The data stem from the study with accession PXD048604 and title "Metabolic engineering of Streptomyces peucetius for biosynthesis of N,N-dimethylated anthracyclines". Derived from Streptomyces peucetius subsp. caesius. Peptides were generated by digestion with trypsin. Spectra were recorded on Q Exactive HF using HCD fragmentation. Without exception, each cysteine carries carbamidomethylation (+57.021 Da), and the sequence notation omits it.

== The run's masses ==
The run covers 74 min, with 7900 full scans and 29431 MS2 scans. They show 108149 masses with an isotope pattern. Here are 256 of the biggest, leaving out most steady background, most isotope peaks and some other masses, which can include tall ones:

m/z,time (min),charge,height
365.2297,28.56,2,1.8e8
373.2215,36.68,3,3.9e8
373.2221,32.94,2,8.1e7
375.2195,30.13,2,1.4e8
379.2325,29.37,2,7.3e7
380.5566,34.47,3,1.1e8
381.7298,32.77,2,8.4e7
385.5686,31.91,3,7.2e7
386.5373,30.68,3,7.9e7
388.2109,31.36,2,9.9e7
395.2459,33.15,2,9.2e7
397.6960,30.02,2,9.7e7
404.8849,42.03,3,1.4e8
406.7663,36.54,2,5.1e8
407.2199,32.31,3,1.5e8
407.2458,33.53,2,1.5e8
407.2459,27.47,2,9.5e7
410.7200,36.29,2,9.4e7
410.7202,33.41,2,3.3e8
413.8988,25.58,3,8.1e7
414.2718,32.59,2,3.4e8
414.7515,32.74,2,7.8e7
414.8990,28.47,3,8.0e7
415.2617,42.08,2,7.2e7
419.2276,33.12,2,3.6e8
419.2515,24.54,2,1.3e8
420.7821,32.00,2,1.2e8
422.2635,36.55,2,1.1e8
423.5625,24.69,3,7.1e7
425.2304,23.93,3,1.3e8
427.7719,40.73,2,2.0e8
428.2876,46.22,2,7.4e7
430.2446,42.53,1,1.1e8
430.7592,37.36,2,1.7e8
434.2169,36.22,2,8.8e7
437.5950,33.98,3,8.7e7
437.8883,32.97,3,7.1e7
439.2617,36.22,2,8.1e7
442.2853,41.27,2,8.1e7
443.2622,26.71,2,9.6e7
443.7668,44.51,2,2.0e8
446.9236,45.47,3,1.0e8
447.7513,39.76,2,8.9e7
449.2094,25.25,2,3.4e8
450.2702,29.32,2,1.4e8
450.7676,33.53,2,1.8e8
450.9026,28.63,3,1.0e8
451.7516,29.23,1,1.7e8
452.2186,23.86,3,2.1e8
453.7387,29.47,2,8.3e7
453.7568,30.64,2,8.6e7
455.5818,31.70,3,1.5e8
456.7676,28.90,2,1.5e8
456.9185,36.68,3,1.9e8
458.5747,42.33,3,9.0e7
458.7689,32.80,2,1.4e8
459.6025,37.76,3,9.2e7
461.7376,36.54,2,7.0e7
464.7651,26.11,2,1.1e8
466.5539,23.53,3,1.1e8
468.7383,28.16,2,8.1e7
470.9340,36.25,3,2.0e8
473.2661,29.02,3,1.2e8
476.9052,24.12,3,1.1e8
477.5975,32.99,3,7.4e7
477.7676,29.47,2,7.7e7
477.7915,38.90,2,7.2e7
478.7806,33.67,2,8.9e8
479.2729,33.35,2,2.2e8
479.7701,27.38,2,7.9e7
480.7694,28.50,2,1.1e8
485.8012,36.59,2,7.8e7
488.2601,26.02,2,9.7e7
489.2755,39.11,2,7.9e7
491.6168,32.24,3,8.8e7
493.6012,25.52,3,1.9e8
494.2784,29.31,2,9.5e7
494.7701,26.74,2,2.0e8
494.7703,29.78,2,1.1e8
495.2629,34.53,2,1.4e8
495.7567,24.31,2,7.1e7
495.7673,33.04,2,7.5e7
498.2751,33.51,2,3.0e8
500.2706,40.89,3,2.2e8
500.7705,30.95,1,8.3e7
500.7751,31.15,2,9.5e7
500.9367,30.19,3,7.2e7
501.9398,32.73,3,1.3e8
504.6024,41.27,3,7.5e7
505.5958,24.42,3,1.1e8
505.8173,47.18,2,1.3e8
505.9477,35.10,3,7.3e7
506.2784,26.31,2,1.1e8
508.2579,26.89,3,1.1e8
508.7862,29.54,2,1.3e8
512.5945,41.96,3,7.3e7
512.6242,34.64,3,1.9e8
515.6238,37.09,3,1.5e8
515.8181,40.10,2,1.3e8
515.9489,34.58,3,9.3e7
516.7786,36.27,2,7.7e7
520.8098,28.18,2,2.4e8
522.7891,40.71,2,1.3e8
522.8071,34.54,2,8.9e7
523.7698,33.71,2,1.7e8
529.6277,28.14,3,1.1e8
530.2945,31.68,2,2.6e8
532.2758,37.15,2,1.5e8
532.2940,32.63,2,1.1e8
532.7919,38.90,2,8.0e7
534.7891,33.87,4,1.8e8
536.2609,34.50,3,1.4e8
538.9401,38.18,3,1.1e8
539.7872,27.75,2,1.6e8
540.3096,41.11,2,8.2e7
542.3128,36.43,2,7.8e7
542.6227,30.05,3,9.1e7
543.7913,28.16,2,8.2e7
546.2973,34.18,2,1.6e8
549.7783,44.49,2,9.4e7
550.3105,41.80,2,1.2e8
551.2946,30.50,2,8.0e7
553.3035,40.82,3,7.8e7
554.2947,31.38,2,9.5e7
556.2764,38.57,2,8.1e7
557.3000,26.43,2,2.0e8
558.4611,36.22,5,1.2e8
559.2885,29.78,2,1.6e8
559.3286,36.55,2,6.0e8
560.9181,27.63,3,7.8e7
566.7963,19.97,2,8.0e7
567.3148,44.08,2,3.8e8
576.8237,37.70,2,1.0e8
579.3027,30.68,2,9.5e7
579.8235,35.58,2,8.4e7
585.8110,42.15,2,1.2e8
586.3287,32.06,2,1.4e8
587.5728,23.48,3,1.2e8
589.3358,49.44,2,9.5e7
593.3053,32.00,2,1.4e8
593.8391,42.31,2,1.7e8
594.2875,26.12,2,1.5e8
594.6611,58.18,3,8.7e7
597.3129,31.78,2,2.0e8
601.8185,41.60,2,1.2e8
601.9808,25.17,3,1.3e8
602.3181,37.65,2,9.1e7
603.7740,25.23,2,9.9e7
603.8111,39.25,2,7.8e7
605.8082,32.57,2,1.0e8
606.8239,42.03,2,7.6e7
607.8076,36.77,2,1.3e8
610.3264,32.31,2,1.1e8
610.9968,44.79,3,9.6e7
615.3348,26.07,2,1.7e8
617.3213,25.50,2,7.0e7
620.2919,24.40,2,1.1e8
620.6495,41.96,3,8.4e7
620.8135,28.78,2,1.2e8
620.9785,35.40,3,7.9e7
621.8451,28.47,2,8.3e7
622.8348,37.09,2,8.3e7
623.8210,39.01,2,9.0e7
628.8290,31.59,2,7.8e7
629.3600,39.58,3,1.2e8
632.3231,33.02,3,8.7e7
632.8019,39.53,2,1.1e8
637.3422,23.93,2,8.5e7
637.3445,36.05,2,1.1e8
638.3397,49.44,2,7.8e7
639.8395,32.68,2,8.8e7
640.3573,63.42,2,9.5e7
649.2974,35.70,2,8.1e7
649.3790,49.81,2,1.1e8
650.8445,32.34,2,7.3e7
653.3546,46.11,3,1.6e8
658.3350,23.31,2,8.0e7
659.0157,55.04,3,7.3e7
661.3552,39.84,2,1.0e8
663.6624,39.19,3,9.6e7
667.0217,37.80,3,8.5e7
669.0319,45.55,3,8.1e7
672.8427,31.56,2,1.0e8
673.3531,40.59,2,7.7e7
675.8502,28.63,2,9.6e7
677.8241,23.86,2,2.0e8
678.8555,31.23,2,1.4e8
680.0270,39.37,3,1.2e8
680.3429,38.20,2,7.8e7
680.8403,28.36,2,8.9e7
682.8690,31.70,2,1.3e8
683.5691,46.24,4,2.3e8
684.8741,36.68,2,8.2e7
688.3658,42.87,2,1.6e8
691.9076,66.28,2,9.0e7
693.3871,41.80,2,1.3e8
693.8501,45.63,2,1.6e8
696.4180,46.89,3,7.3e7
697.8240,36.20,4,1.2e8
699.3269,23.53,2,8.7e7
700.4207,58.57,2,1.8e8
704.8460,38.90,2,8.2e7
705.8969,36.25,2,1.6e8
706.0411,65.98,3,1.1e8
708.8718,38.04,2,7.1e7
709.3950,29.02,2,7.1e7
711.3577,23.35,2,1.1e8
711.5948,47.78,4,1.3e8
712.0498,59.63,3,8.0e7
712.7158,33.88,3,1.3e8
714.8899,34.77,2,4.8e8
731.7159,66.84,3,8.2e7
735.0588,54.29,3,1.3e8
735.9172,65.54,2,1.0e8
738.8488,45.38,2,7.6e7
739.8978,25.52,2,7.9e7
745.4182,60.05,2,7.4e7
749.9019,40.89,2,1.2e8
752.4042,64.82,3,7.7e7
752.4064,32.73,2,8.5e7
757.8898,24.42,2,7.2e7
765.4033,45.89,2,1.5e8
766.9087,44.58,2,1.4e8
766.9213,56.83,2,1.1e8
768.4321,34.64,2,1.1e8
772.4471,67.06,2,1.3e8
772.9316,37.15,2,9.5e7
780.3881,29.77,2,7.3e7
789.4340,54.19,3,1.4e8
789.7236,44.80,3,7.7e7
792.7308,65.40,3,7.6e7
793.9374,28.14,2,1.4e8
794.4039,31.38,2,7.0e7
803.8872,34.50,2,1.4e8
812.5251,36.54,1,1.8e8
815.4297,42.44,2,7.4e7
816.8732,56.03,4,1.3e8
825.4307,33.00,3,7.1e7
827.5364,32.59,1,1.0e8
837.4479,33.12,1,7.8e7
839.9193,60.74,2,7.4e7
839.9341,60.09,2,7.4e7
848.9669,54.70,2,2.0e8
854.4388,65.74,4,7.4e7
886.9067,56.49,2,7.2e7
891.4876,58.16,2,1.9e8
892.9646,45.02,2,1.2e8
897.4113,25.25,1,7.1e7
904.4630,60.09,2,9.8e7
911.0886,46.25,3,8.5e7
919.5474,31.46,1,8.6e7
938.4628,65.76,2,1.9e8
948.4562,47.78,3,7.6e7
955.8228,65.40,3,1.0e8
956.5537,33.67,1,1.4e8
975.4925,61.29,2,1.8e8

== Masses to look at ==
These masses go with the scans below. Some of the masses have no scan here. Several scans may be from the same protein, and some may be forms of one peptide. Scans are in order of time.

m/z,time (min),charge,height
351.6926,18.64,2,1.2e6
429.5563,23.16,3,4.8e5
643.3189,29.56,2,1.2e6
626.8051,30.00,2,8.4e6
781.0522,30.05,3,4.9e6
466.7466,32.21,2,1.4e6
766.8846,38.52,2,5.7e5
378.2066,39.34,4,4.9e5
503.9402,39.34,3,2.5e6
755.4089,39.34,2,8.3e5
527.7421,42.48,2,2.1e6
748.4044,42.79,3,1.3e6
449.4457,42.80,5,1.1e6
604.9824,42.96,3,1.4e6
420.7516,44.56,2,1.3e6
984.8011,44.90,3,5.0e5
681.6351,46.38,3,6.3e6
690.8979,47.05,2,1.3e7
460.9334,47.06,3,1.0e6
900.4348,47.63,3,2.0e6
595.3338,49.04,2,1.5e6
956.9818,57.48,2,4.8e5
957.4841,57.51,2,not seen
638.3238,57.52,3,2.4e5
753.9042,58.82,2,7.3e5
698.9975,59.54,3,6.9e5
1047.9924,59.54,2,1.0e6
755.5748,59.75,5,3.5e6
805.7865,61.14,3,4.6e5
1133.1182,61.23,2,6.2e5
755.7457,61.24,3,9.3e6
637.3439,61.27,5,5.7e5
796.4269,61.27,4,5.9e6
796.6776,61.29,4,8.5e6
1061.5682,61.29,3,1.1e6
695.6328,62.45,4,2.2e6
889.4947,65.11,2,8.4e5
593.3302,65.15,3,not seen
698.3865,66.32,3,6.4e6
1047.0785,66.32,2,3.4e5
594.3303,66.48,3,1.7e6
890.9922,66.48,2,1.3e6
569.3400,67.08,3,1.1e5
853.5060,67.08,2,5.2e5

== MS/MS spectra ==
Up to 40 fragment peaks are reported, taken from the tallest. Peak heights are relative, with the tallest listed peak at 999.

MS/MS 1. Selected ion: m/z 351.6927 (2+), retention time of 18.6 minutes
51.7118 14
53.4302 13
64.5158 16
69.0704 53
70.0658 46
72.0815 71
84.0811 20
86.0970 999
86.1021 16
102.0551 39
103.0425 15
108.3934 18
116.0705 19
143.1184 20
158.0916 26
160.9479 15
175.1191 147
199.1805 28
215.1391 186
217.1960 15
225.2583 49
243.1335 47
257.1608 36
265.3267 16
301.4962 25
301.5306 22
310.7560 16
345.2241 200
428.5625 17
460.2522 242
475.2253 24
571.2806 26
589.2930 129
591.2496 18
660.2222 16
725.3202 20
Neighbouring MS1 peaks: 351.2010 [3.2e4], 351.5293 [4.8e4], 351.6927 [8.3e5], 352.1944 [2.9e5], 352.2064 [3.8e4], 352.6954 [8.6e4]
Fragment matches: no assignments
Best hit: not identified

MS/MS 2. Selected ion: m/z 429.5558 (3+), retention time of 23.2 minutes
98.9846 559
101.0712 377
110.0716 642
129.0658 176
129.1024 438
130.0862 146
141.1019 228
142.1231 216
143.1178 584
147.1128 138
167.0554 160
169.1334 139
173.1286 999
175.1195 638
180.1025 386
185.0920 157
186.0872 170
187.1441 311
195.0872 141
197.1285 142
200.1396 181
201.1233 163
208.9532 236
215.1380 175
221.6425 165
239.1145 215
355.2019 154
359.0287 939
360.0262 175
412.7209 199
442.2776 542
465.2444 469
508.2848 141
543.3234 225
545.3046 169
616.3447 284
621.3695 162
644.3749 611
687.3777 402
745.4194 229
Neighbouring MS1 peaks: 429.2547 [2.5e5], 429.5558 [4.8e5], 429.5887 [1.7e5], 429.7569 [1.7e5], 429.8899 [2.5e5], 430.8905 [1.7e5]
Fragment matches: y1 at 175.1195; y5 at 545.3046; y6 at 616.3447; y7 at 687.3777; y8 2+ at 412.7209; b2-CH4SO at 197.1285; Imm-H at 110.0716
Best hit: IM(ox)TTHAADLAAR
How sure: 90%

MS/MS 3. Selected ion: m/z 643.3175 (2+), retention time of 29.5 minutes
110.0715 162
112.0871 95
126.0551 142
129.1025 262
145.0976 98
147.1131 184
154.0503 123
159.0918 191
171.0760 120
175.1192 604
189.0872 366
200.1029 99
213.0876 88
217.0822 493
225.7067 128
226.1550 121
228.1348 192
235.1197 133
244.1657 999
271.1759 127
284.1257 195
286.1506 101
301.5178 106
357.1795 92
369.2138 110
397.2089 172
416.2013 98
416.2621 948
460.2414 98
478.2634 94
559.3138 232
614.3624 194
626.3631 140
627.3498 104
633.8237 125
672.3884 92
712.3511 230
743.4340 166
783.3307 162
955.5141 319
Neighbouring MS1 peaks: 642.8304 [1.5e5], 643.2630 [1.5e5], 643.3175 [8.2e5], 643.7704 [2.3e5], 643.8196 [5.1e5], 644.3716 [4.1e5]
Fragment matches: y1 at 147.1131; y2 at 244.1657; y4 at 460.2414; y5 at 559.3138; y6 at 672.3884; y7 at 743.4340; y9 at 955.5141; y9 2+ at 478.2634; b2 at 217.0822; y1-H2O at 129.1025; y2-H2O at 226.1550; a2 at 189.0872; int(PDA) at 284.1257; int(PDAI) at 397.2089
Best hit: SENPDAIVTDPK
How sure: 99%

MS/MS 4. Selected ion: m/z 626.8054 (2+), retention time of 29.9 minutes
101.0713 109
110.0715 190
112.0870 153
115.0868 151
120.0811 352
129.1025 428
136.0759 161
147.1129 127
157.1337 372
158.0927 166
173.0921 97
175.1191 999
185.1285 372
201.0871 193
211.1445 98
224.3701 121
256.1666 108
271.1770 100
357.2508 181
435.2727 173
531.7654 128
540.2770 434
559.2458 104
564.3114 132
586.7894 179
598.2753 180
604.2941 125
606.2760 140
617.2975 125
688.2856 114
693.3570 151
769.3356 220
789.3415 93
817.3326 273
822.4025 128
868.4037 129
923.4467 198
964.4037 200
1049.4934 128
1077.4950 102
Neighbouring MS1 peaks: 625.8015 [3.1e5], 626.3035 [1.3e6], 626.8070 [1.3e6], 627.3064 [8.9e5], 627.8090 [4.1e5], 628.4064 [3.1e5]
Fragment matches: y1 at 147.1129; y6 at 606.2760; y7 at 769.3356; y8 at 868.4037; b2 at 185.1285; b3 at 256.1666; y1-H2O at 129.1025; a2 at 157.1337; Imm-Y at 136.0759
Best hit: ALAEVYASDDAK
How sure: 90%
Looks chimeric with: GDRTEEEFLR, charge 2, m/z 626.30; its peaks: y1 at 175.1191; y3 at 435.2727; b5 at 559.2458; y4 at 564.3114; b6 at 688.2856; y5 at 693.3570; b7 at 817.3326; y6 at 822.4025; y7 at 923.4467; b8 at 964.4037

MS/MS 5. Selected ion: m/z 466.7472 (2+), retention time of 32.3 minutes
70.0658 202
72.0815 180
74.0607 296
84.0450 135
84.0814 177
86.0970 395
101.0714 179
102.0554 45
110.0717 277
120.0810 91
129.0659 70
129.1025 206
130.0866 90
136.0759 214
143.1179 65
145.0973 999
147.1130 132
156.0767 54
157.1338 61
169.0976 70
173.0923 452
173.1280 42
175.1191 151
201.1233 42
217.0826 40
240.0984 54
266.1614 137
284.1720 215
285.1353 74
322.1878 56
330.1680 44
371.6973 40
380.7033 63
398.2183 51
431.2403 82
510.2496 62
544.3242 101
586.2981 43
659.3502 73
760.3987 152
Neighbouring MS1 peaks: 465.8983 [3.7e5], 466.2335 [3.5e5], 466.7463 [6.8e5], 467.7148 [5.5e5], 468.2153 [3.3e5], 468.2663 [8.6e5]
Fragment matches: no assignments
Best hit: not identified

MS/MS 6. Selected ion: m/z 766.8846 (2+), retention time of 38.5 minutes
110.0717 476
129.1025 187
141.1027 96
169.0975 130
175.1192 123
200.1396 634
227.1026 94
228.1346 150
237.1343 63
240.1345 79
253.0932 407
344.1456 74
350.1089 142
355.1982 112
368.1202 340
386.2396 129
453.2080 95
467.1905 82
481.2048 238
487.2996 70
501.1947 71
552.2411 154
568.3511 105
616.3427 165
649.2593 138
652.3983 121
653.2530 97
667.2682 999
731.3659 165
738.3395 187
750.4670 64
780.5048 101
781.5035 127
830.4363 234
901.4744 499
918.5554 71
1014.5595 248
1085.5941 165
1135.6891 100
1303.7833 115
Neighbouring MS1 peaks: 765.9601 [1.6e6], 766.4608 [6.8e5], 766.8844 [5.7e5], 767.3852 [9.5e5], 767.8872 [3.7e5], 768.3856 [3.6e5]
Fragment matches: y1 at 175.1192; y4 at 487.2996; y5 at 616.3427; y6 at 731.3659; y7 at 830.4363; y8 at 901.4744; y9 at 1014.5595; y10 at 1085.5941; b6-H2O at 501.1947; int(VDE) at 344.1456
Best hit: SSSDAALAVDEAQLR
How sure: 99%

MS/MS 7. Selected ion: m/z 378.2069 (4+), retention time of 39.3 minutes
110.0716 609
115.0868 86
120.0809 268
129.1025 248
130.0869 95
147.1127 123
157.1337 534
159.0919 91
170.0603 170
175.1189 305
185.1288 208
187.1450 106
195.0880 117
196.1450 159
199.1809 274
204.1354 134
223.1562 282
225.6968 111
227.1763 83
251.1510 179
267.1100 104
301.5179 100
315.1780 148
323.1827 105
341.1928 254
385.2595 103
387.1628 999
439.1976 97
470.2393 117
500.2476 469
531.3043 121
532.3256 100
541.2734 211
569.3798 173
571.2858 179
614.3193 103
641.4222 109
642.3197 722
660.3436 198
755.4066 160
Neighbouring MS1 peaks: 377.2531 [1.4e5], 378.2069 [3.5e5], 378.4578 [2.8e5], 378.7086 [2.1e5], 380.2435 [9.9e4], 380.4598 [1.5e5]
Fragment matches: y1 at 147.1127; y2 at 204.1354; y3 at 341.1928; y4 at 470.2393; y5 at 541.2734; b3 at 387.1628; b4 at 500.2476; b5 at 571.2858; b6 at 642.3197; b7 at 755.4066; y1-H2O at 129.1025; y1-NH3 at 130.0869; y3-H2O at 323.1827; int(IA-CO) at 157.1337; int(IA) at 185.1288; int(HG) at 195.0880; int(LI-CO) at 199.1809; int(LI) at 227.1763; int(EH) at 267.1100; int(TAEH) at 439.1976; Imm-H at 110.0716
Best hit: RDDIAALITAEHGK
How sure: 99%

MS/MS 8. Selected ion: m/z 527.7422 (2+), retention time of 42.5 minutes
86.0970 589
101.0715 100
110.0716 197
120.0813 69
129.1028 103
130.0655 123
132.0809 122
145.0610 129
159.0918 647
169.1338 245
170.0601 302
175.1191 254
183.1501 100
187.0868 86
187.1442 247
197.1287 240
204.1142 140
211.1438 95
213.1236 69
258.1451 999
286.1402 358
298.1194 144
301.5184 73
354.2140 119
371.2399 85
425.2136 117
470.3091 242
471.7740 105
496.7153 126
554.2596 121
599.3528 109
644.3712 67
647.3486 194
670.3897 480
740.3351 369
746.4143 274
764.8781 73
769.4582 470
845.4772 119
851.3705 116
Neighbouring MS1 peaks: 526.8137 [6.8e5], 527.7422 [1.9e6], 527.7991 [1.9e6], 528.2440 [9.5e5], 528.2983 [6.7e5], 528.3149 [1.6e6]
Fragment matches: y1 at 175.1191; y3 at 425.2136; y4 at 554.2596; y5 at 740.3351; y6-NH3 at 851.3705; b2-NH3 at 298.1194; Imm-Q at 101.0715; Imm-W at 159.0918
Best hit: WQWESYR
How sure: 99%

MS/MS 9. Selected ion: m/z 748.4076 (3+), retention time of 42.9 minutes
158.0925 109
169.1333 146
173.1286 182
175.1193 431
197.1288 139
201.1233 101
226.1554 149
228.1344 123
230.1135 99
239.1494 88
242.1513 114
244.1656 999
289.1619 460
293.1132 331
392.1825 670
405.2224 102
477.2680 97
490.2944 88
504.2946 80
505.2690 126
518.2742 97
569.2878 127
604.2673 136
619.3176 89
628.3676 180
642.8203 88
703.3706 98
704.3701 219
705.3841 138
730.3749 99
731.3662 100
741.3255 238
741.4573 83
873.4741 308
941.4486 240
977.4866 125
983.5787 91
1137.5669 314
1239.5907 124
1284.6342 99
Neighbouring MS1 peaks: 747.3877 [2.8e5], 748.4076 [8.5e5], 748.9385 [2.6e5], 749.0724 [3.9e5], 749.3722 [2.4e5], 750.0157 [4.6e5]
Fragment matches: y1 at 175.1193; y2 at 289.1619; y5 at 604.2673; y6 at 741.3255; y8 at 941.4486; y10 at 1137.5669; y10 2+ at 569.2878; y11 at 1284.6342; y11 2+ at 642.8203; b2 at 197.1288; b4 at 405.2224; b5 at 504.2946; b6 at 619.3176; y1-NH3 at 158.0925; a2 at 169.1333
Best hit: VPAHVDKIVFPVSIHEADNR
How sure: 99%

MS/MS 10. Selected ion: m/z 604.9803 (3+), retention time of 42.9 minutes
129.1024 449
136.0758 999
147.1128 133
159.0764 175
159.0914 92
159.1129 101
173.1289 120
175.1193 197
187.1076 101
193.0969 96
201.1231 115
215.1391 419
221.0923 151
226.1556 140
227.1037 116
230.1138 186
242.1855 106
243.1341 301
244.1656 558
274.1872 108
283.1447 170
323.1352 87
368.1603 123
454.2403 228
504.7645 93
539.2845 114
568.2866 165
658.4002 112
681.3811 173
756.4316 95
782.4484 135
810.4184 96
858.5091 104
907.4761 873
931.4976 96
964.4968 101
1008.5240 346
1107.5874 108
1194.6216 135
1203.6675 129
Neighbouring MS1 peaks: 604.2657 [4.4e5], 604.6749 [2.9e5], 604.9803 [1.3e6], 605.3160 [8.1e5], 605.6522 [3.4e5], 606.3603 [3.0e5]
Fragment matches: y1 at 175.1193; y5 at 568.2866; y6 at 681.3811; y7 at 810.4184; y8 at 907.4761; y8 2+ at 454.2403; y9 at 1008.5240; y9 2+ at 504.7645; y10 at 1107.5874; y11 at 1194.6216; b2 at 243.1341; a2 at 215.1391; int(TGA) at 230.1138; int(PELAQ) at 539.2845
Best hit: LETGAFSVTPELAQHGR
How sure: 99%

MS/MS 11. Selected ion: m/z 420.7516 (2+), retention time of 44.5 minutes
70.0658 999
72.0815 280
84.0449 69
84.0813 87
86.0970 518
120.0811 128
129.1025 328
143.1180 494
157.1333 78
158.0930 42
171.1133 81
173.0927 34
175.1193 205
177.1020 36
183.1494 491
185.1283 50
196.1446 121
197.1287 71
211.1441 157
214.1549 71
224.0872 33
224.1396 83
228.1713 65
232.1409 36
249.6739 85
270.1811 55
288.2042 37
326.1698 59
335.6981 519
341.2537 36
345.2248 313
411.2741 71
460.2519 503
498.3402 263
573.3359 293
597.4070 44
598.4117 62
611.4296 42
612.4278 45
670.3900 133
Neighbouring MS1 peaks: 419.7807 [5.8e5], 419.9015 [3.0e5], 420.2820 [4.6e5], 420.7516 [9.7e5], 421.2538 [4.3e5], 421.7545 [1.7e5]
Fragment matches: y1 at 175.1193; y2 at 232.1409; y3 at 345.2248; y4 at 460.2519; y5 at 573.3359; y6 at 670.3900; y6 2+ at 335.6981; b2 at 171.1133; y1-NH3 at 158.0930; a2 at 143.1180; int(LP-CO) at 183.1494; int(LP) at 211.1441; int(PLD) at 326.1698; Imm-P at 70.0658; Imm-L/I at 86.0970
Best hit: GLPLDLGR
How sure: 95%

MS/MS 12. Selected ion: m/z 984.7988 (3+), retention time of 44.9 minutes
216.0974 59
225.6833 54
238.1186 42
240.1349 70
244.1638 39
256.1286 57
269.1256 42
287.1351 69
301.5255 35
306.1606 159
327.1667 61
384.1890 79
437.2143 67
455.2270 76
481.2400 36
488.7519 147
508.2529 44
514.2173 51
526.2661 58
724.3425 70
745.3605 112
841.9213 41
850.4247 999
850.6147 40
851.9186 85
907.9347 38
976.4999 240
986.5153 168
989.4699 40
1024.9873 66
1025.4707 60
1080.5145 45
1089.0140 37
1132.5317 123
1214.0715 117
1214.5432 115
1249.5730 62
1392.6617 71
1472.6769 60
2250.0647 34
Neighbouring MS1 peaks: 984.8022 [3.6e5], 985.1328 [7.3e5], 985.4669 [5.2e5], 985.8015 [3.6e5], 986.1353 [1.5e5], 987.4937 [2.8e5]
Fragment matches: y2 at 306.1606; y8 at 976.4999; y8 2+ at 488.7519; y13 2+ at 745.3605; y15 2+ at 850.4247; y16 2+ at 907.9347; y17 2+ at 989.4699; y18 2+ at 1024.9873; y19 2+ at 1089.0140; y20 2+ at 1132.5317; y21 2+ at 1214.0715; y22 2+ at 1249.5730; y25 2+ at 1392.6617; b3 at 240.1349; b4 at 327.1667; b5 at 455.2270; b6 at 526.2661; y13-NH3 at 1472.6769; y15-NH3 2+ at 841.9213; y19-NH3 2+ at 1080.5145; b5-H2O at 437.2143; b6-H2O at 508.2529; int(SQ) at 216.0974; int(PAS-H2O) at 238.1186; int(PAS) at 256.1286; int(ASQ-H2O) at 269.1256; int(ASQ) at 287.1351; int(PASQ) at 384.1890; int(P(ox)AAE(me)D) at 514.2173
Best hit: APASQAYSQAYDPLP(ox)AAE(me)DGTIRNEMR
How sure: 15%
Other possibilities: APASQAYSQAYDPLPAAED(me)GTIRNEM(ox)R (10%)
The fragments leave the site open.

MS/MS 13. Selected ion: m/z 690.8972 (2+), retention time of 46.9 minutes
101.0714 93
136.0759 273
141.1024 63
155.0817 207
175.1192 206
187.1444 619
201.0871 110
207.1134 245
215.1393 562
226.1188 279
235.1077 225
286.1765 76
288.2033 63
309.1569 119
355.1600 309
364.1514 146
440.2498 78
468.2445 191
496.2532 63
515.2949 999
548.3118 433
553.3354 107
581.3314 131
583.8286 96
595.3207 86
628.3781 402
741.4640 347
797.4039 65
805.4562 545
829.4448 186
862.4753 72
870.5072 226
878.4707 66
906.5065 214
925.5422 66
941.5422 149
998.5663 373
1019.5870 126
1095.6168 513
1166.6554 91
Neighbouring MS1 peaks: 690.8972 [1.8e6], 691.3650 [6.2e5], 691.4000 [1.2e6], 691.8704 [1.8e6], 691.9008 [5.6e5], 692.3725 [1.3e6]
Fragment matches: y1 at 175.1192; y5 at 515.2949; y6 at 628.3781; y7 at 741.4640; y8 at 870.5072; y9 at 941.5422; y10 at 998.5663; y11 at 1095.6168; y11 2+ at 548.3118; y12 at 1166.6554; y12 2+ at 583.8286; b2 at 215.1393; b3 at 286.1765; b5 at 440.2498; a2 at 187.1444; int(PG) at 155.0817; int(AE) at 201.0871; int(APG) at 226.1188; int(PGAE) at 355.1600; int(PGAEL) at 468.2445; int(PGAELL) at 581.3314
Best hit: TLAPGAELLPAATR
How sure: 99%
Looks chimeric with: YAELTPIVGTYR, charge 2, m/z 691.87; its peaks: b2 at 235.1077; b3 at 364.1514; y4 at 496.2532; y5 at 595.3207; y7 at 805.4562; y8 at 906.5065; y9 at 1019.5870

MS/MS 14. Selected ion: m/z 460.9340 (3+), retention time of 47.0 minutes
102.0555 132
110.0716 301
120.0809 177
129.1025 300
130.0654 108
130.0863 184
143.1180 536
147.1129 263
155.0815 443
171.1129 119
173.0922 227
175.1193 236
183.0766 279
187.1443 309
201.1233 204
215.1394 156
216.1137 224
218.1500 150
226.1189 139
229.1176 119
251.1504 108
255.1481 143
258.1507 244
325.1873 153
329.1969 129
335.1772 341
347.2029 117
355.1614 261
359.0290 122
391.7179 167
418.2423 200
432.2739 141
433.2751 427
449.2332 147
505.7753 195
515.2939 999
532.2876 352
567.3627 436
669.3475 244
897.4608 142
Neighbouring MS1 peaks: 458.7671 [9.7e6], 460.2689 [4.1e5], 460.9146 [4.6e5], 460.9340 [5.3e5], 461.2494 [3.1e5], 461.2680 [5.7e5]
Same neutral mass as scan 13, in a different charge state and at about the same time. Shared peaks include that scan's b2, y1 and y5.
Fragment matches: y1 at 175.1193; y3 at 347.2029; y4 at 418.2423; y5 at 515.2939; y5 2+ at 258.1507; b2 at 215.1394; y3-H2O at 329.1969; a2 at 187.1443; int(APG) at 226.1189; int(PGAE) at 355.1614; Imm-E at 102.0555
Best hit: TLAPGAELLPAATR
How sure: 90%

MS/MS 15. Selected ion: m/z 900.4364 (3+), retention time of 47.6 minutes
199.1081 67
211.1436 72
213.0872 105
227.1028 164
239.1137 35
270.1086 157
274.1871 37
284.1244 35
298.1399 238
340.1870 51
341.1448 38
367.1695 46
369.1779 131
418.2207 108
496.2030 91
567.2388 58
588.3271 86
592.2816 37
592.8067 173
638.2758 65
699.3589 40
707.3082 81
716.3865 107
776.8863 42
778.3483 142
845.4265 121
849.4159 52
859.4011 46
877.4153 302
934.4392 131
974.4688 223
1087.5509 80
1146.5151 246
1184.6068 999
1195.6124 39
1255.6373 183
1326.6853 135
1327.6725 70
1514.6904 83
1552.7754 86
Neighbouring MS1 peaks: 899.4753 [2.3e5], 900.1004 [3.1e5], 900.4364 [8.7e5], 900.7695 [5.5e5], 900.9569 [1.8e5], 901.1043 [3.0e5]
Fragment matches: y3 at 418.2207; y5 at 588.3271; y6 at 716.3865; y7 at 845.4265; y8 at 974.4688; y9 at 1087.5509; y10 at 1184.6068; y10 2+ at 592.8067; y11 at 1255.6373; y12 at 1326.6853; y14 at 1552.7754; y14 2+ at 776.8863; b2 at 239.1137; b4 at 367.1695; b7 at 592.2816; b8 at 707.3082; b9 at 778.3483; b10 at 877.4153; b11 at 934.4392; b13 at 1146.5151; b17 at 1514.6904; y6-NH3 at 699.3589; b10-H2O at 859.4011; a10 at 849.4159; int(PE-CO) at 199.1081; int(PI) at 211.1436; int(PD) at 213.0872; int(PE) at 227.1028; int(GPD) at 270.1086; int(PAD) at 284.1244; int(PEA) at 298.1399; int(PIE) at 340.1870; int(GPAD) at 341.1448; int(VGPD) at 369.1779
Best hit: THGAGPADAVGPDPEAAPIEEQGLGWR via the M+1 peak
How sure: 99%

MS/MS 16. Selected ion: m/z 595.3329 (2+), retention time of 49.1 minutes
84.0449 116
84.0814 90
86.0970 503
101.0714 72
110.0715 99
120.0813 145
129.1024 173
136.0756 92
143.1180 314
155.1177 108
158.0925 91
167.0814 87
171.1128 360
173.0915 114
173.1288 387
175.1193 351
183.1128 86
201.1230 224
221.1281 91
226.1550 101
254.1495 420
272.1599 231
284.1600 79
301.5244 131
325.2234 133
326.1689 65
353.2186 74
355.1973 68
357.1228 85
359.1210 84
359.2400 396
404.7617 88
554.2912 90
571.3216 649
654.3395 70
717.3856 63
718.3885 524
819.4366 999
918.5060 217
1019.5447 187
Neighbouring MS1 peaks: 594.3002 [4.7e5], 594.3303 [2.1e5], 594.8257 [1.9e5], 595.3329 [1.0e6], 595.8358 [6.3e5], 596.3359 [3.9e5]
Fragment matches: y1 at 175.1193; y3 at 359.2400; y5 at 571.3216; y6 at 718.3885; y7 at 819.4366; y8 at 918.5060; y9 at 1019.5447; b2 at 171.1128; b3 at 272.1599; y1-NH3 at 158.0925; y5-NH3 at 554.2912; b3-H2O at 254.1495; b4-H2O at 353.2186; a2 at 143.1180; int(AT) at 173.0915; int(TV-CO) at 173.1288; int(TV-H2O) at 183.1128; int(TV) at 201.1230; int(PDL) at 326.1689; Imm-L/I at 86.0970; Imm-F at 120.0813
Best hit: VATVTFPDLAR
How sure: 99%

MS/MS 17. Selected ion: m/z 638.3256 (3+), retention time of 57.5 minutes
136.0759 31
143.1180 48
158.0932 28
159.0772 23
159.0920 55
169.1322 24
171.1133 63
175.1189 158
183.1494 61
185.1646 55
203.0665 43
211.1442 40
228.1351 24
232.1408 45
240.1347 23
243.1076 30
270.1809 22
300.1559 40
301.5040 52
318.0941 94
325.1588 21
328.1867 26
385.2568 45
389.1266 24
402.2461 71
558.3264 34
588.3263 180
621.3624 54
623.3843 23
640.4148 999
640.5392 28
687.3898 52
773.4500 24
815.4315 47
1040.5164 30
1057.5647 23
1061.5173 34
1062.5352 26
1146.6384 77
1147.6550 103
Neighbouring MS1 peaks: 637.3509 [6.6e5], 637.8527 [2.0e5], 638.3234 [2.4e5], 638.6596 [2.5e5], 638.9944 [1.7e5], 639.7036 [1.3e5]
Fragment matches: y1 at 175.1189; y2 at 232.1408; y4 at 402.2461; y5 at 588.3263; y6 at 687.3898; y9 at 1057.5647; b2 at 203.0665; b3 at 318.0941; b4 at 389.1266; y1-NH3 at 158.0932; int(GLG) at 228.1351; Imm-W at 159.0920
Best hit: SDDAPLSAVQNQVWGLGR
How sure: 99%

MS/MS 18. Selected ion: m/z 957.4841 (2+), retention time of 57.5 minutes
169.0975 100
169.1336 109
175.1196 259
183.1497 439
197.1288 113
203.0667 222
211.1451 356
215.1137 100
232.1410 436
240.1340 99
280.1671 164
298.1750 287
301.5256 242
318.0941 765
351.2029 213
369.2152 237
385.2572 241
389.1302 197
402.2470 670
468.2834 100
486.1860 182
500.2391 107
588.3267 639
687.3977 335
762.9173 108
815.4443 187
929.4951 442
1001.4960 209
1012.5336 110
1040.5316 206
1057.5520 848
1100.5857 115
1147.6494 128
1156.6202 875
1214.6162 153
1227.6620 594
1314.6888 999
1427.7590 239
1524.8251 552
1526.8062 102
Fragment matches: y1 at 175.1196; y2 at 232.1410; y4 at 402.2470; y5 at 588.3267; y6 at 687.3977; y7 at 815.4443; y8 at 929.4951; y9 at 1057.5520; y10 at 1156.6202; y11 at 1227.6620; y12 at 1314.6888; y13 at 1427.7590; y14 at 1524.8251; y14 2+ at 762.9173; b2 at 203.0667; b3 at 318.0941; b4 at 389.1302; b5 at 486.1860; y2-NH3 at 215.1137; y9-NH3 at 1040.5316; int(AP) at 169.0975; int(PL-CO) at 183.1497; int(PL) at 211.1451; int(PLS-H2O) at 280.1671; int(PLS) at 298.1750; int(APLS) at 369.2152; int(PLSAV) at 468.2834
Best hit: SDDAPLSAVQNQVWGLGR via the M+1 peak
How sure: 99%

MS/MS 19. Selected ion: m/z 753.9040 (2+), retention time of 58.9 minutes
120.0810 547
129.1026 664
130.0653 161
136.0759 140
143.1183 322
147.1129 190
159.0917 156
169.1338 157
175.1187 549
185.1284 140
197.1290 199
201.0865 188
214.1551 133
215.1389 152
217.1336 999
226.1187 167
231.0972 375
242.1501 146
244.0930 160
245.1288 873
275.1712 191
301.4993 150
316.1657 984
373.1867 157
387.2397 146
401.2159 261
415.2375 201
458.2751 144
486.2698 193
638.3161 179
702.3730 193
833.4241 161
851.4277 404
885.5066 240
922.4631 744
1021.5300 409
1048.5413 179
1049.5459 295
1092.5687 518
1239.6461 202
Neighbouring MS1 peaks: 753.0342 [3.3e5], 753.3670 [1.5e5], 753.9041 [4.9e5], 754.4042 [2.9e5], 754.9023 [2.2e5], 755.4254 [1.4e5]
Fragment matches: y1 at 147.1129; y3 at 275.1712; y6 at 638.3161; y8 at 851.4277; y9 at 922.4631; y10 at 1021.5300; y11 at 1092.5687; y12 at 1239.6461; b4 at 415.2375; b5 at 486.2698; y1-H2O at 129.1026; y8-H2O at 833.4241; a2 at 143.1183; a4 at 387.2397; a5 at 458.2751; int(AVA) at 242.1501; int(PFA) at 316.1657; Imm-F at 120.0810
Best hit: GIPFAVAVNSFEGAK
How sure: 99%

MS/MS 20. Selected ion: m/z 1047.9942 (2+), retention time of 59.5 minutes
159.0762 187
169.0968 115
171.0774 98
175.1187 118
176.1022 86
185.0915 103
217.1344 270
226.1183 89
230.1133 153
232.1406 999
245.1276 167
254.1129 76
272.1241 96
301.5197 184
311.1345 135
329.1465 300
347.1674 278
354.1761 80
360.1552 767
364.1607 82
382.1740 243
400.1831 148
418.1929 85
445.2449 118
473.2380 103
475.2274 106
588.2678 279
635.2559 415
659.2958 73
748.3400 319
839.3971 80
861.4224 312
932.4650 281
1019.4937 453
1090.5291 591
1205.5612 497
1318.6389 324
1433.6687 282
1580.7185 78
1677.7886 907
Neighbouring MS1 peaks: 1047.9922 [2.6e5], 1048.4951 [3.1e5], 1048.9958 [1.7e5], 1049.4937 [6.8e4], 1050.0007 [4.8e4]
Fragment matches: y1 at 175.1187; y2 at 232.1406; y3 at 347.1674; y4 at 475.2274; y5 at 635.2559; y6 at 748.3400; y7 at 861.4224; y8 at 932.4650; y9 at 1019.4937; y10 at 1090.5291; y11 at 1205.5612; y12 at 1318.6389; y13 at 1433.6687; y15 at 1677.7886; y15 2+ at 839.3971; b5 at 418.1929; b2-H2O at 171.0774; b3-H2O at 272.1241; b4-H2O at 329.1465; b5-H2O at 400.1831; int(TG) at 159.0762; int(AP) at 169.0968; int(PF-CO) at 217.1344; int(GAP) at 226.1183; int(TGA) at 230.1133; int(PF) at 245.1276; int(PFD) at 360.1552; int(PFDL) at 473.2380; int(PFDLD) at 588.2678
Best hit: STTGAPFDLDASALLCQN(deam)GR
How sure: 99%

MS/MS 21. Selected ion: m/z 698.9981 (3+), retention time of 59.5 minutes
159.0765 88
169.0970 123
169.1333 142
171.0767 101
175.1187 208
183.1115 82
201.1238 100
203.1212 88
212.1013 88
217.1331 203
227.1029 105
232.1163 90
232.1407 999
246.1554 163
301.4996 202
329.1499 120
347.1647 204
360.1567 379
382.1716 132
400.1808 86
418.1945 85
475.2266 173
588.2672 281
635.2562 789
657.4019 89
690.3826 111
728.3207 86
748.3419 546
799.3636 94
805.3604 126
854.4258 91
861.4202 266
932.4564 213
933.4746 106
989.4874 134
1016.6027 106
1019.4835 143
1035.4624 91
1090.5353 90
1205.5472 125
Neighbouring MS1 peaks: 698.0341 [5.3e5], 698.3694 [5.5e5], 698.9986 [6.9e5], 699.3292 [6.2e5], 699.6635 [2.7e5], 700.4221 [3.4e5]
The same neutral mass as scan 20, in a different charge state and at about the same time. The peaks in common include that scan's y4, y5, y6, y7, y8, y9, y10 and y11.
Fragment matches: y1 at 175.1187; y2 at 232.1407; y3 at 347.1647; y4 at 475.2266; y5 at 635.2562; y6 at 748.3419; y7 at 861.4202; y8 at 932.4564; y9 at 1019.4835; y10 at 1090.5353; y11 at 1205.5472; b5 at 418.1945; b2-H2O at 171.0767; b4-H2O at 329.1499; b5-H2O at 400.1808; int(TG) at 159.0765; int(AP) at 169.0970; int(PFD) at 360.1567; int(PFDLD) at 588.2672
Best hit: STTGAPFDLDASALLCQN(deam)GR
How sure: 99%

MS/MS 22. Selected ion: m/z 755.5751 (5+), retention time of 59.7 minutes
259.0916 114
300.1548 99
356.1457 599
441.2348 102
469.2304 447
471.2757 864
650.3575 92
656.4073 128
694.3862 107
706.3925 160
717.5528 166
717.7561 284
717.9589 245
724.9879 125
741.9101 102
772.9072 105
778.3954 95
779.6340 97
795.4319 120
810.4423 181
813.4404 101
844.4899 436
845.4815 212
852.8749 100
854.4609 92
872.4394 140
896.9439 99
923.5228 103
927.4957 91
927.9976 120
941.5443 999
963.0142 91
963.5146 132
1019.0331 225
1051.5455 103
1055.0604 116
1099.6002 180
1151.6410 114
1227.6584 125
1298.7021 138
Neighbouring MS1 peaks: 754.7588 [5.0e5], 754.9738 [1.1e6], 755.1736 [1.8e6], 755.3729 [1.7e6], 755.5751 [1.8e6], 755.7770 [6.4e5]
Fragment matches: no assignments
Best hit: unknown

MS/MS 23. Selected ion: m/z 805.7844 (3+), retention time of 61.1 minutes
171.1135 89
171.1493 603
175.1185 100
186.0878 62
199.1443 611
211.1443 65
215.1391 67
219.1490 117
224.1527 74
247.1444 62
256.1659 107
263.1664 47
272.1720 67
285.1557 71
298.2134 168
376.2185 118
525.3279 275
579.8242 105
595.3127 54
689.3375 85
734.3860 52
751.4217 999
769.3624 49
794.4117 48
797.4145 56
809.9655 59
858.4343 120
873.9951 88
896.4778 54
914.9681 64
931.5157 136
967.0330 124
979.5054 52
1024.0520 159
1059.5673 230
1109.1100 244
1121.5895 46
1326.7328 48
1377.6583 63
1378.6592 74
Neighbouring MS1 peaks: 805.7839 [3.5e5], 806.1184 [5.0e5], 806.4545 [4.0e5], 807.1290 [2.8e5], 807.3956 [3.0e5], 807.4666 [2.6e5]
Fragment matches: y1 at 175.1185; y2 at 272.1720; y4 at 525.3279; y4 2+ at 263.1664; y6 at 751.4217; y6 2+ at 376.2185; y10 at 1121.5895; y15 2+ at 809.9655; y16 2+ at 873.9951; y17 2+ at 931.5157; y18 2+ at 967.0330; y19 2+ at 1024.0520; y20 2+ at 1059.5673; y21 2+ at 1109.1100; b2 at 199.1443; b3 at 298.2134; b8 at 797.4145; y6-NH3 at 734.3860; a2 at 171.1493; int(VA) at 171.1135; int(AN) at 186.0878; int(ALA) at 256.1659; int(VAN) at 285.1557
Best hit: VVVANADQLAIVTALADPEPRPR
How sure: 99%

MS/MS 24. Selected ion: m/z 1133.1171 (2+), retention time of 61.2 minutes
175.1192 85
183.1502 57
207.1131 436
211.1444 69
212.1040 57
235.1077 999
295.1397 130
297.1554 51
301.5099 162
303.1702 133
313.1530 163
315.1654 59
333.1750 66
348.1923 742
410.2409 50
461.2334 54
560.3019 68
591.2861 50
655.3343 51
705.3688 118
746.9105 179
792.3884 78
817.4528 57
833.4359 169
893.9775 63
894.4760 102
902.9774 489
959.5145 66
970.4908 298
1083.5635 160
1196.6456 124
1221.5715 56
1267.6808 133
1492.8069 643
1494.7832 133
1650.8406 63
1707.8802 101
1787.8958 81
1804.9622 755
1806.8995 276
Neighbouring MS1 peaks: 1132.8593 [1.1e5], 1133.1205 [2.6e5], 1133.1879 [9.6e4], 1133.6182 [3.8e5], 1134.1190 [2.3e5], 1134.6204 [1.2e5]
Fragment matches: y1 at 175.1192; y6 at 705.3688; y7 at 833.4359; y8 at 970.4908; y9 at 1083.5635; y10 at 1196.6456; y11 at 1267.6808; y14 at 1492.8069; y14 2+ at 746.9105; y17 at 1707.8802; y18 at 1804.9622; y18 2+ at 902.9774; y19 2+ at 959.5145; b2 at 235.1077; b3 at 348.1923; y18-NH3 at 1787.8958; y18-H2O 2+ at 893.9775; y18-NH3 2+ at 894.4760; a2 at 207.1131; int(LP-CO) at 183.1502; int(LP) at 211.1444; int(PGG) at 212.1040; int(PGAA) at 297.1554; int(PGGT) at 313.1530; int(PGAAL) at 410.2409
Best hit: SFILPGGTPGAALLHQACTVVR
How sure: 99%

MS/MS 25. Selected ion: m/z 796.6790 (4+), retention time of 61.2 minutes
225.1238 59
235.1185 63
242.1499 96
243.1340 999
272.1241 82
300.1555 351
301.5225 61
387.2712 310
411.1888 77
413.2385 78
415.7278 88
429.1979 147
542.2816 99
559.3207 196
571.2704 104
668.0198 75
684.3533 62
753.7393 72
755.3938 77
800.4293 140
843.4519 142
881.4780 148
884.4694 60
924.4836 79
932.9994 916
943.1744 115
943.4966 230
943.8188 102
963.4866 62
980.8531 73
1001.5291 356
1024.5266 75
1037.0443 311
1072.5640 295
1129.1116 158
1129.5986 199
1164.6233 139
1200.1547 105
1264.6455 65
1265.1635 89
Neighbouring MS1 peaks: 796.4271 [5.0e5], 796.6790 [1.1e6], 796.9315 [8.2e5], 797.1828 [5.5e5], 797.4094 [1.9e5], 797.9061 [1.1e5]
Fragment matches: y3 at 387.2712; y5 at 559.3207; y7 2+ at 415.7278; y17 2+ at 884.4694; y18 2+ at 932.9994; y19 2+ at 1001.5291; y19 3+ at 668.0198; y20 2+ at 1037.0443; y21 2+ at 1072.5640; y22 2+ at 1129.1116; y23 2+ at 1164.6233; y24 2+ at 1200.1547; y24 3+ at 800.4293; y25 3+ at 843.4519; y29 3+ at 980.8531; b2 at 243.1340; b4 at 413.2385; b5 at 542.2816; y9-H2O at 1024.5266; y18-NH3 2+ at 924.4836; b2-H2O at 225.1238; int(HP) at 235.1185; int(AAV) at 242.1499; int(EAA) at 272.1241; int(ELG) at 300.1555; int(ELGE) at 429.1979
Best hit: IELGEIEAALAAHPSVAQAAVVPDRDGDIVR via the M+1 peak
How sure: 99%

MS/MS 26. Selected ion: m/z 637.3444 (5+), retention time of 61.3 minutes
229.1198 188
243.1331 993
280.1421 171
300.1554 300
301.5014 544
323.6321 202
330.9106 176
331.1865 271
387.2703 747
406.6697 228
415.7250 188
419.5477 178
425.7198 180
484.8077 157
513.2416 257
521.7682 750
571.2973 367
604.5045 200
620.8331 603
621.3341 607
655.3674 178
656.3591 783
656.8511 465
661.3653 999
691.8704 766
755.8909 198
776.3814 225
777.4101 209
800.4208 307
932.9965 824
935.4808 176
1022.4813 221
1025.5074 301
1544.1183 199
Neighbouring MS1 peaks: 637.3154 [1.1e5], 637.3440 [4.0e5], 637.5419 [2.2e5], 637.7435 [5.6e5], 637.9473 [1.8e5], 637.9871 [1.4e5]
Fragment matches: y3 at 387.2703; y7 2+ at 415.7250; y9 2+ at 521.7682; y10 2+ at 571.2973; y11 2+ at 620.8331; y12 2+ at 656.3591; y13 2+ at 691.8704; y14 2+ at 755.8909; y18 2+ at 932.9965; y24 3+ at 800.4208; b2 at 243.1331; b6 at 655.3674; y9-NH3 at 1025.5074; int(DI) at 229.1198; int(ELG) at 300.1554; y11 2+ 13C at 621.3341
Best hit: IELGEIEAALAAHPSVAQAAVVPDRDGDIVR
How sure: 90%

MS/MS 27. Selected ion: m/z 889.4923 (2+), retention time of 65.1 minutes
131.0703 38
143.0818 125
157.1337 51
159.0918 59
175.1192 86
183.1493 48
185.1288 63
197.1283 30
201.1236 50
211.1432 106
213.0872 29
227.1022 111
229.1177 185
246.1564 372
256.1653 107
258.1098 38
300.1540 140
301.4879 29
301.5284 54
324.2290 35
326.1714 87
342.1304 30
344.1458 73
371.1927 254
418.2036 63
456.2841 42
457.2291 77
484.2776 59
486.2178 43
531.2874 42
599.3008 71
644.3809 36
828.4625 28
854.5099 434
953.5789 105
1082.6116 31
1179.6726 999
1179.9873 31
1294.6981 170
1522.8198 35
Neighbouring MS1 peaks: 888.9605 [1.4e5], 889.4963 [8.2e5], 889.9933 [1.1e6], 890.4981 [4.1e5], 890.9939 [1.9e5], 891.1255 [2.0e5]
Fragment matches: y1 at 175.1192; y2 at 246.1564; y4 at 418.2036; y5 at 531.2874; y8 at 854.5099; y9 at 953.5789; y10 at 1082.6116; y11 at 1179.6726; y12 at 1294.6981; y14 at 1522.8198; b2 at 143.0818; b3 at 256.1653; b4 at 371.1927; b5 at 484.2776; b6 at 599.3008; a5 at 456.2841; int(AL-CO) at 157.1337; int(PL-CO) at 183.1493; int(AL) at 185.1288; int(VP) at 197.1283; int(LD-CO) at 201.1236; int(PL) at 211.1432; int(DP) at 213.0872; int(PE) at 227.1022; int(LD) at 229.1177; int(ALD) at 300.1540; int(PLL) at 324.2290; int(LDP) at 326.1714; int(DPE) at 342.1304; int(DLD) at 344.1458; int(LDLD) at 457.2291
Best hit: AALDLDPEVPLLIGDAR
How sure: 99%

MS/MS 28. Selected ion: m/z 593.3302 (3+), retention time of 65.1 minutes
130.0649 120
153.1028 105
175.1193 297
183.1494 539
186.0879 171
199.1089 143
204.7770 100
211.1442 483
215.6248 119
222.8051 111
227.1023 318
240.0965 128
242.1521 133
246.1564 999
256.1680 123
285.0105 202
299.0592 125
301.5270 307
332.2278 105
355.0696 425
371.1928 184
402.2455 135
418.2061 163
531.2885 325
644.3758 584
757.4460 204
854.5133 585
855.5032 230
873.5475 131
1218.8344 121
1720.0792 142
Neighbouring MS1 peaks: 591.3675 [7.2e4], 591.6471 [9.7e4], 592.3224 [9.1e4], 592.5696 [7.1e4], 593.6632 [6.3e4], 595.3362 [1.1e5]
The same neutral mass as scan 27, at another charge and at about the same time. The peaks in common include that scan's b3, b4, y1, y2, y4, y5 and y8.
Fragment matches: y1 at 175.1193; y2 at 246.1564; y4 at 418.2061; y5 at 531.2885; y6 at 644.3758; y8 at 854.5133; b3 at 256.1680; b4 at 371.1928; int(PL-CO) at 183.1494; int(PE-CO) at 199.1089; int(PL) at 211.1442; int(PE) at 227.1023
Best hit: AALDLDPEVPLLIGDAR
How sure: 99%

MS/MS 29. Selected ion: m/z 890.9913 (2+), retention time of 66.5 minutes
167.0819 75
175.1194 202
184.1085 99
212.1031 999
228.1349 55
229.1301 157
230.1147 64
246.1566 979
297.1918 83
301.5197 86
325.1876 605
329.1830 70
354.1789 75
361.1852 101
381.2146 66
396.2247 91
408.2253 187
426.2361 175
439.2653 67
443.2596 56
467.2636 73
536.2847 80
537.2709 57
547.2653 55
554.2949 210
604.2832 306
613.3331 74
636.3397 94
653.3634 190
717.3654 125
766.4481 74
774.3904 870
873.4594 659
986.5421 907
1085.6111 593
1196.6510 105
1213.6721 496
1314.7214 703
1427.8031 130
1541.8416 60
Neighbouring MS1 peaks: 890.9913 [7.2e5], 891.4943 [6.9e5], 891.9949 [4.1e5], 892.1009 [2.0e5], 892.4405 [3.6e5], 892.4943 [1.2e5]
Fragment matches: y1 at 175.1194; y2 at 246.1566; y3 at 361.1852; y4 at 547.2653; y5 at 604.2832; y6 at 717.3654; y7 at 774.3904; y8 at 873.4594; y9 at 986.5421; y10 at 1085.6111; y11 at 1213.6721; y12 at 1314.7214; y13 at 1427.8031; y14 at 1541.8416; b4 at 354.1789; b5 at 467.2636; y2-NH3 at 229.1301; y11-NH3 at 1196.6510; a5 at 439.2653; int(PN-CO) at 184.1085; int(PN) at 212.1031; int(NL) at 228.1349; int(TQ) at 230.1147; int(PNL) at 325.1876; int(NLT) at 329.1830; int(APNL) at 396.2247; int(PNLT) at 426.2361; int(PNLTQ) at 554.2949; int(PNLTQV) at 653.3634
Best hit: AAPNLTQVLVGLGWDAR
How sure: 99%

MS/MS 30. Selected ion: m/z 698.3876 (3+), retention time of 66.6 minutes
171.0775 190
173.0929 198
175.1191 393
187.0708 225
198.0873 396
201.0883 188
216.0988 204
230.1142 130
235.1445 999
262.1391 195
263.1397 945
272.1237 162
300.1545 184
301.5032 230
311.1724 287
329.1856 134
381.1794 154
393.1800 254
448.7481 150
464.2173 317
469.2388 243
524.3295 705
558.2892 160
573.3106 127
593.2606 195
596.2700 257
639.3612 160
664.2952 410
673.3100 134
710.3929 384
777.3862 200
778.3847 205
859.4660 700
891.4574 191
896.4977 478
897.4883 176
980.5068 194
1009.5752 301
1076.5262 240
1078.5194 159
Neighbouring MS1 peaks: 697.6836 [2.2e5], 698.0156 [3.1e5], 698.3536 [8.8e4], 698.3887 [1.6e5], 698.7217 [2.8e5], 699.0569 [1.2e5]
Fragment matches: y1 at 175.1191; y4 at 524.3295; y5 at 639.3612; y6 at 710.3929; y8 at 896.4977; y8 2+ at 448.7481; y9 at 1009.5752; y16 2+ at 859.4660; y16 3+ at 573.3106; b2 at 263.1397; y5-H2O 2+ at 311.1724; a2 at 235.1445; int(DA) at 187.0708; int(NT-H2O) at 198.0873; int(NT) at 216.0988; int(PPDA) at 381.1794; int(PPDANT) at 596.2700
Best hit: VYLPPDANTLLSVADHVLR
How sure: 90%

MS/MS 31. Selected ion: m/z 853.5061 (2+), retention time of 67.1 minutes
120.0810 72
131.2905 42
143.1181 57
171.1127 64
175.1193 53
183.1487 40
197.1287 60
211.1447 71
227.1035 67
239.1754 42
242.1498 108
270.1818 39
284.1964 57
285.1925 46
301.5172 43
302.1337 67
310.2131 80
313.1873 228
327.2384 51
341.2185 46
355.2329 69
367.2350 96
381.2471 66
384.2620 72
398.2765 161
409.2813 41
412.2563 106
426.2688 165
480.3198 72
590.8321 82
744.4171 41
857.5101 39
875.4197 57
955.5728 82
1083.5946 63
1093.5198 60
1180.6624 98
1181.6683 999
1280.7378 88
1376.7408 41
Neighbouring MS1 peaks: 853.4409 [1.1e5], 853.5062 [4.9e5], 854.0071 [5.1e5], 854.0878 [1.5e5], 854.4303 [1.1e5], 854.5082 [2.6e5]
Fragment matches: y1 at 175.1193; y8 at 955.5728; y10 at 1181.6683; y11 at 1280.7378; b4 at 313.1873; b5 at 426.2688; a4 at 285.1925; a5 at 398.2765; int(LG-CO) at 143.1181; int(LG) at 171.1127; int(PI-CO) at 183.1487; int(VP) at 197.1287; int(PI) at 211.1447; int(PE) at 227.1035; int(ALG) at 242.1498; int(GLV) at 270.1818; int(LGL) at 284.1964; int(LVP) at 310.2131; int(ALGL) at 355.2329; int(GLVP) at 367.2350; int(PIVA) at 381.2471
Best hit: AALGLVPETPIVAWLR
How sure: 90%

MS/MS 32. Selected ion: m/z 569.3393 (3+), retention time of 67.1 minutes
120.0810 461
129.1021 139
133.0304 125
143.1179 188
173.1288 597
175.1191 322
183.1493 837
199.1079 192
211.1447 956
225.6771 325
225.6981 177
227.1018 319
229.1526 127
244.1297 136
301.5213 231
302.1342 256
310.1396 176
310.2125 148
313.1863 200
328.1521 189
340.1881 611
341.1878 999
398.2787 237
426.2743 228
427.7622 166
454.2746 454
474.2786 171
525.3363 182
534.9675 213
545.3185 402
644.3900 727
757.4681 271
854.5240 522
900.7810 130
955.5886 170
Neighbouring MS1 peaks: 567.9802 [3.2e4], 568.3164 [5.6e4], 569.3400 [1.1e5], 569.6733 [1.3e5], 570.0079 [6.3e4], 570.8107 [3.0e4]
Same neutral mass as scan 31, at another charge and at about the same time. Shared peaks include scan 31's b4, b5, y1 and y8.
Fragment matches: y1 at 175.1191; y3 at 474.2786; y4 at 545.3185; y5 at 644.3900; y6 at 757.4681; y7 at 854.5240; y7 2+ at 427.7622; y8 at 955.5886; b4 at 313.1863; b5 at 426.2743; b6 at 525.3363; a5 at 398.2787; int(PET-H2O) at 310.1396; int(LVP) at 310.2125; int(PET) at 328.1521
Best hit: AALGLVPETPIVAWLR
How sure: 99%

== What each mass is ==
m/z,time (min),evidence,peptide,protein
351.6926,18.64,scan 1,unassigned,-
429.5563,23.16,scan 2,IM(ox)TTHAADLAAR,-
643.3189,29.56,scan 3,SENPDAIVTDPK,katG
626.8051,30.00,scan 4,ALAEVYASDDAK,katG
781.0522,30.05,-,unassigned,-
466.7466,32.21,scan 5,unassigned,-
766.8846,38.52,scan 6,SSSDAALAVDEAQLR,-
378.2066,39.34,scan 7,RDDIAALITAEHGK,-
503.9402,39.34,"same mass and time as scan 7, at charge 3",RDDIAALITAEHGK,-
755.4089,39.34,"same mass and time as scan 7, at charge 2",RDDIAALITAEHGK,-
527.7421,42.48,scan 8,WQWESYR,-
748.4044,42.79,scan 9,VPAHVDKIVFPVSIHEADNR,TerD family protein (A0ABY6I595)
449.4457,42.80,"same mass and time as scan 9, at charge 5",VPAHVDKIVFPVSIHEADNR,TerD family protein (A0ABY6I595)
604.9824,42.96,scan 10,LETGAFSVTPELAQHGR,-
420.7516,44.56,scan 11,GLPLDLGR,-
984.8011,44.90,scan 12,APASQAYSQAYDPLP(ox)AAE(me)DGTIRNEMR (only a guess),-
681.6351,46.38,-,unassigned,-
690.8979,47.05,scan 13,TLAPGAELLPAATR,-
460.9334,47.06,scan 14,TLAPGAELLPAATR,-
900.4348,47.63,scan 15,THGAGPADAVGPDPEAAPIEEQGLGWR via the M+1 peak,katG
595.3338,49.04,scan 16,VATVTFPDLAR,-
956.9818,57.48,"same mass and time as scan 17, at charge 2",SDDAPLSAVQNQVWGLGR,-
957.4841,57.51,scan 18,SDDAPLSAVQNQVWGLGR via the M+1 peak,-
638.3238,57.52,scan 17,SDDAPLSAVQNQVWGLGR,-
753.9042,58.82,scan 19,GIPFAVAVNSFEGAK,ATP/GTP-binding protein (A0ABY6I204)
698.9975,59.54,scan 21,STTGAPFDLDASALLCQN(deam)GR,TerD family protein (A0ABY6I595)
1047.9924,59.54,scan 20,STTGAPFDLDASALLCQN(deam)GR,TerD family protein (A0ABY6I595)
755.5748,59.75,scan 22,unassigned,-
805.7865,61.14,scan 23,VVVANADQLAIVTALADPEPRPR,rsgA
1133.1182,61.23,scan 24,SFILPGGTPGAALLHQACTVVR,Corrinoid adenosyltransferase (A0ABY6IBN4)
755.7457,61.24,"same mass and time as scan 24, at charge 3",SFILPGGTPGAALLHQACTVVR,Corrinoid adenosyltransferase (A0ABY6IBN4)
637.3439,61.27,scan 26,IELGEIEAALAAHPSVAQAAVVPDRDGDIVR,-
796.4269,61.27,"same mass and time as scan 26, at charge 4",IELGEIEAALAAHPSVAQAAVVPDRDGDIVR,-
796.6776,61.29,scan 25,IELGEIEAALAAHPSVAQAAVVPDRDGDIVR via the M+1 peak,-
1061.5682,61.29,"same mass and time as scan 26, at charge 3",IELGEIEAALAAHPSVAQAAVVPDRDGDIVR,-
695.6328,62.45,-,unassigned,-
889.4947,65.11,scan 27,AALDLDPEVPLLIGDAR,ATP/GTP-binding protein (A0ABY6I204)
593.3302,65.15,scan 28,AALDLDPEVPLLIGDAR,ATP/GTP-binding protein (A0ABY6I204)
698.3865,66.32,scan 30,VYLPPDANTLLSVADHVLR,-
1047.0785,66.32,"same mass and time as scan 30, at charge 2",VYLPPDANTLLSVADHVLR,-
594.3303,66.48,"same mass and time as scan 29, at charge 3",AAPNLTQVLVGLGWDAR,TerD family protein (A0ABY6I595)
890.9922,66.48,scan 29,AAPNLTQVLVGLGWDAR,TerD family protein (A0ABY6I595)
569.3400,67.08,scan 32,AALGLVPETPIVAWLR,-
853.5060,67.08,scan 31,AALGLVPETPIVAWLR,-

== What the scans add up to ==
- Scans 3, 4 and 15: 3 peptides of Catalase-peroxidase (katG, A0ABY6IGL7). These scans cover residues 2-13, 278-304 and 710-721 of its 744 residues.
- Scans 9, 20, 21 and 29: 3 peptides of TerD family protein (OGH68_10695, A0ABY6I595). These scans cover residues 16-52 and 97-116 of its 191 residues.
- Scans 19, 27 and 28: 2 peptides of ATP/GTP-binding protein (OGH68_05685, A0ABY6I204). These scans cover residues 132-146 and 155-171 of its 200 residues.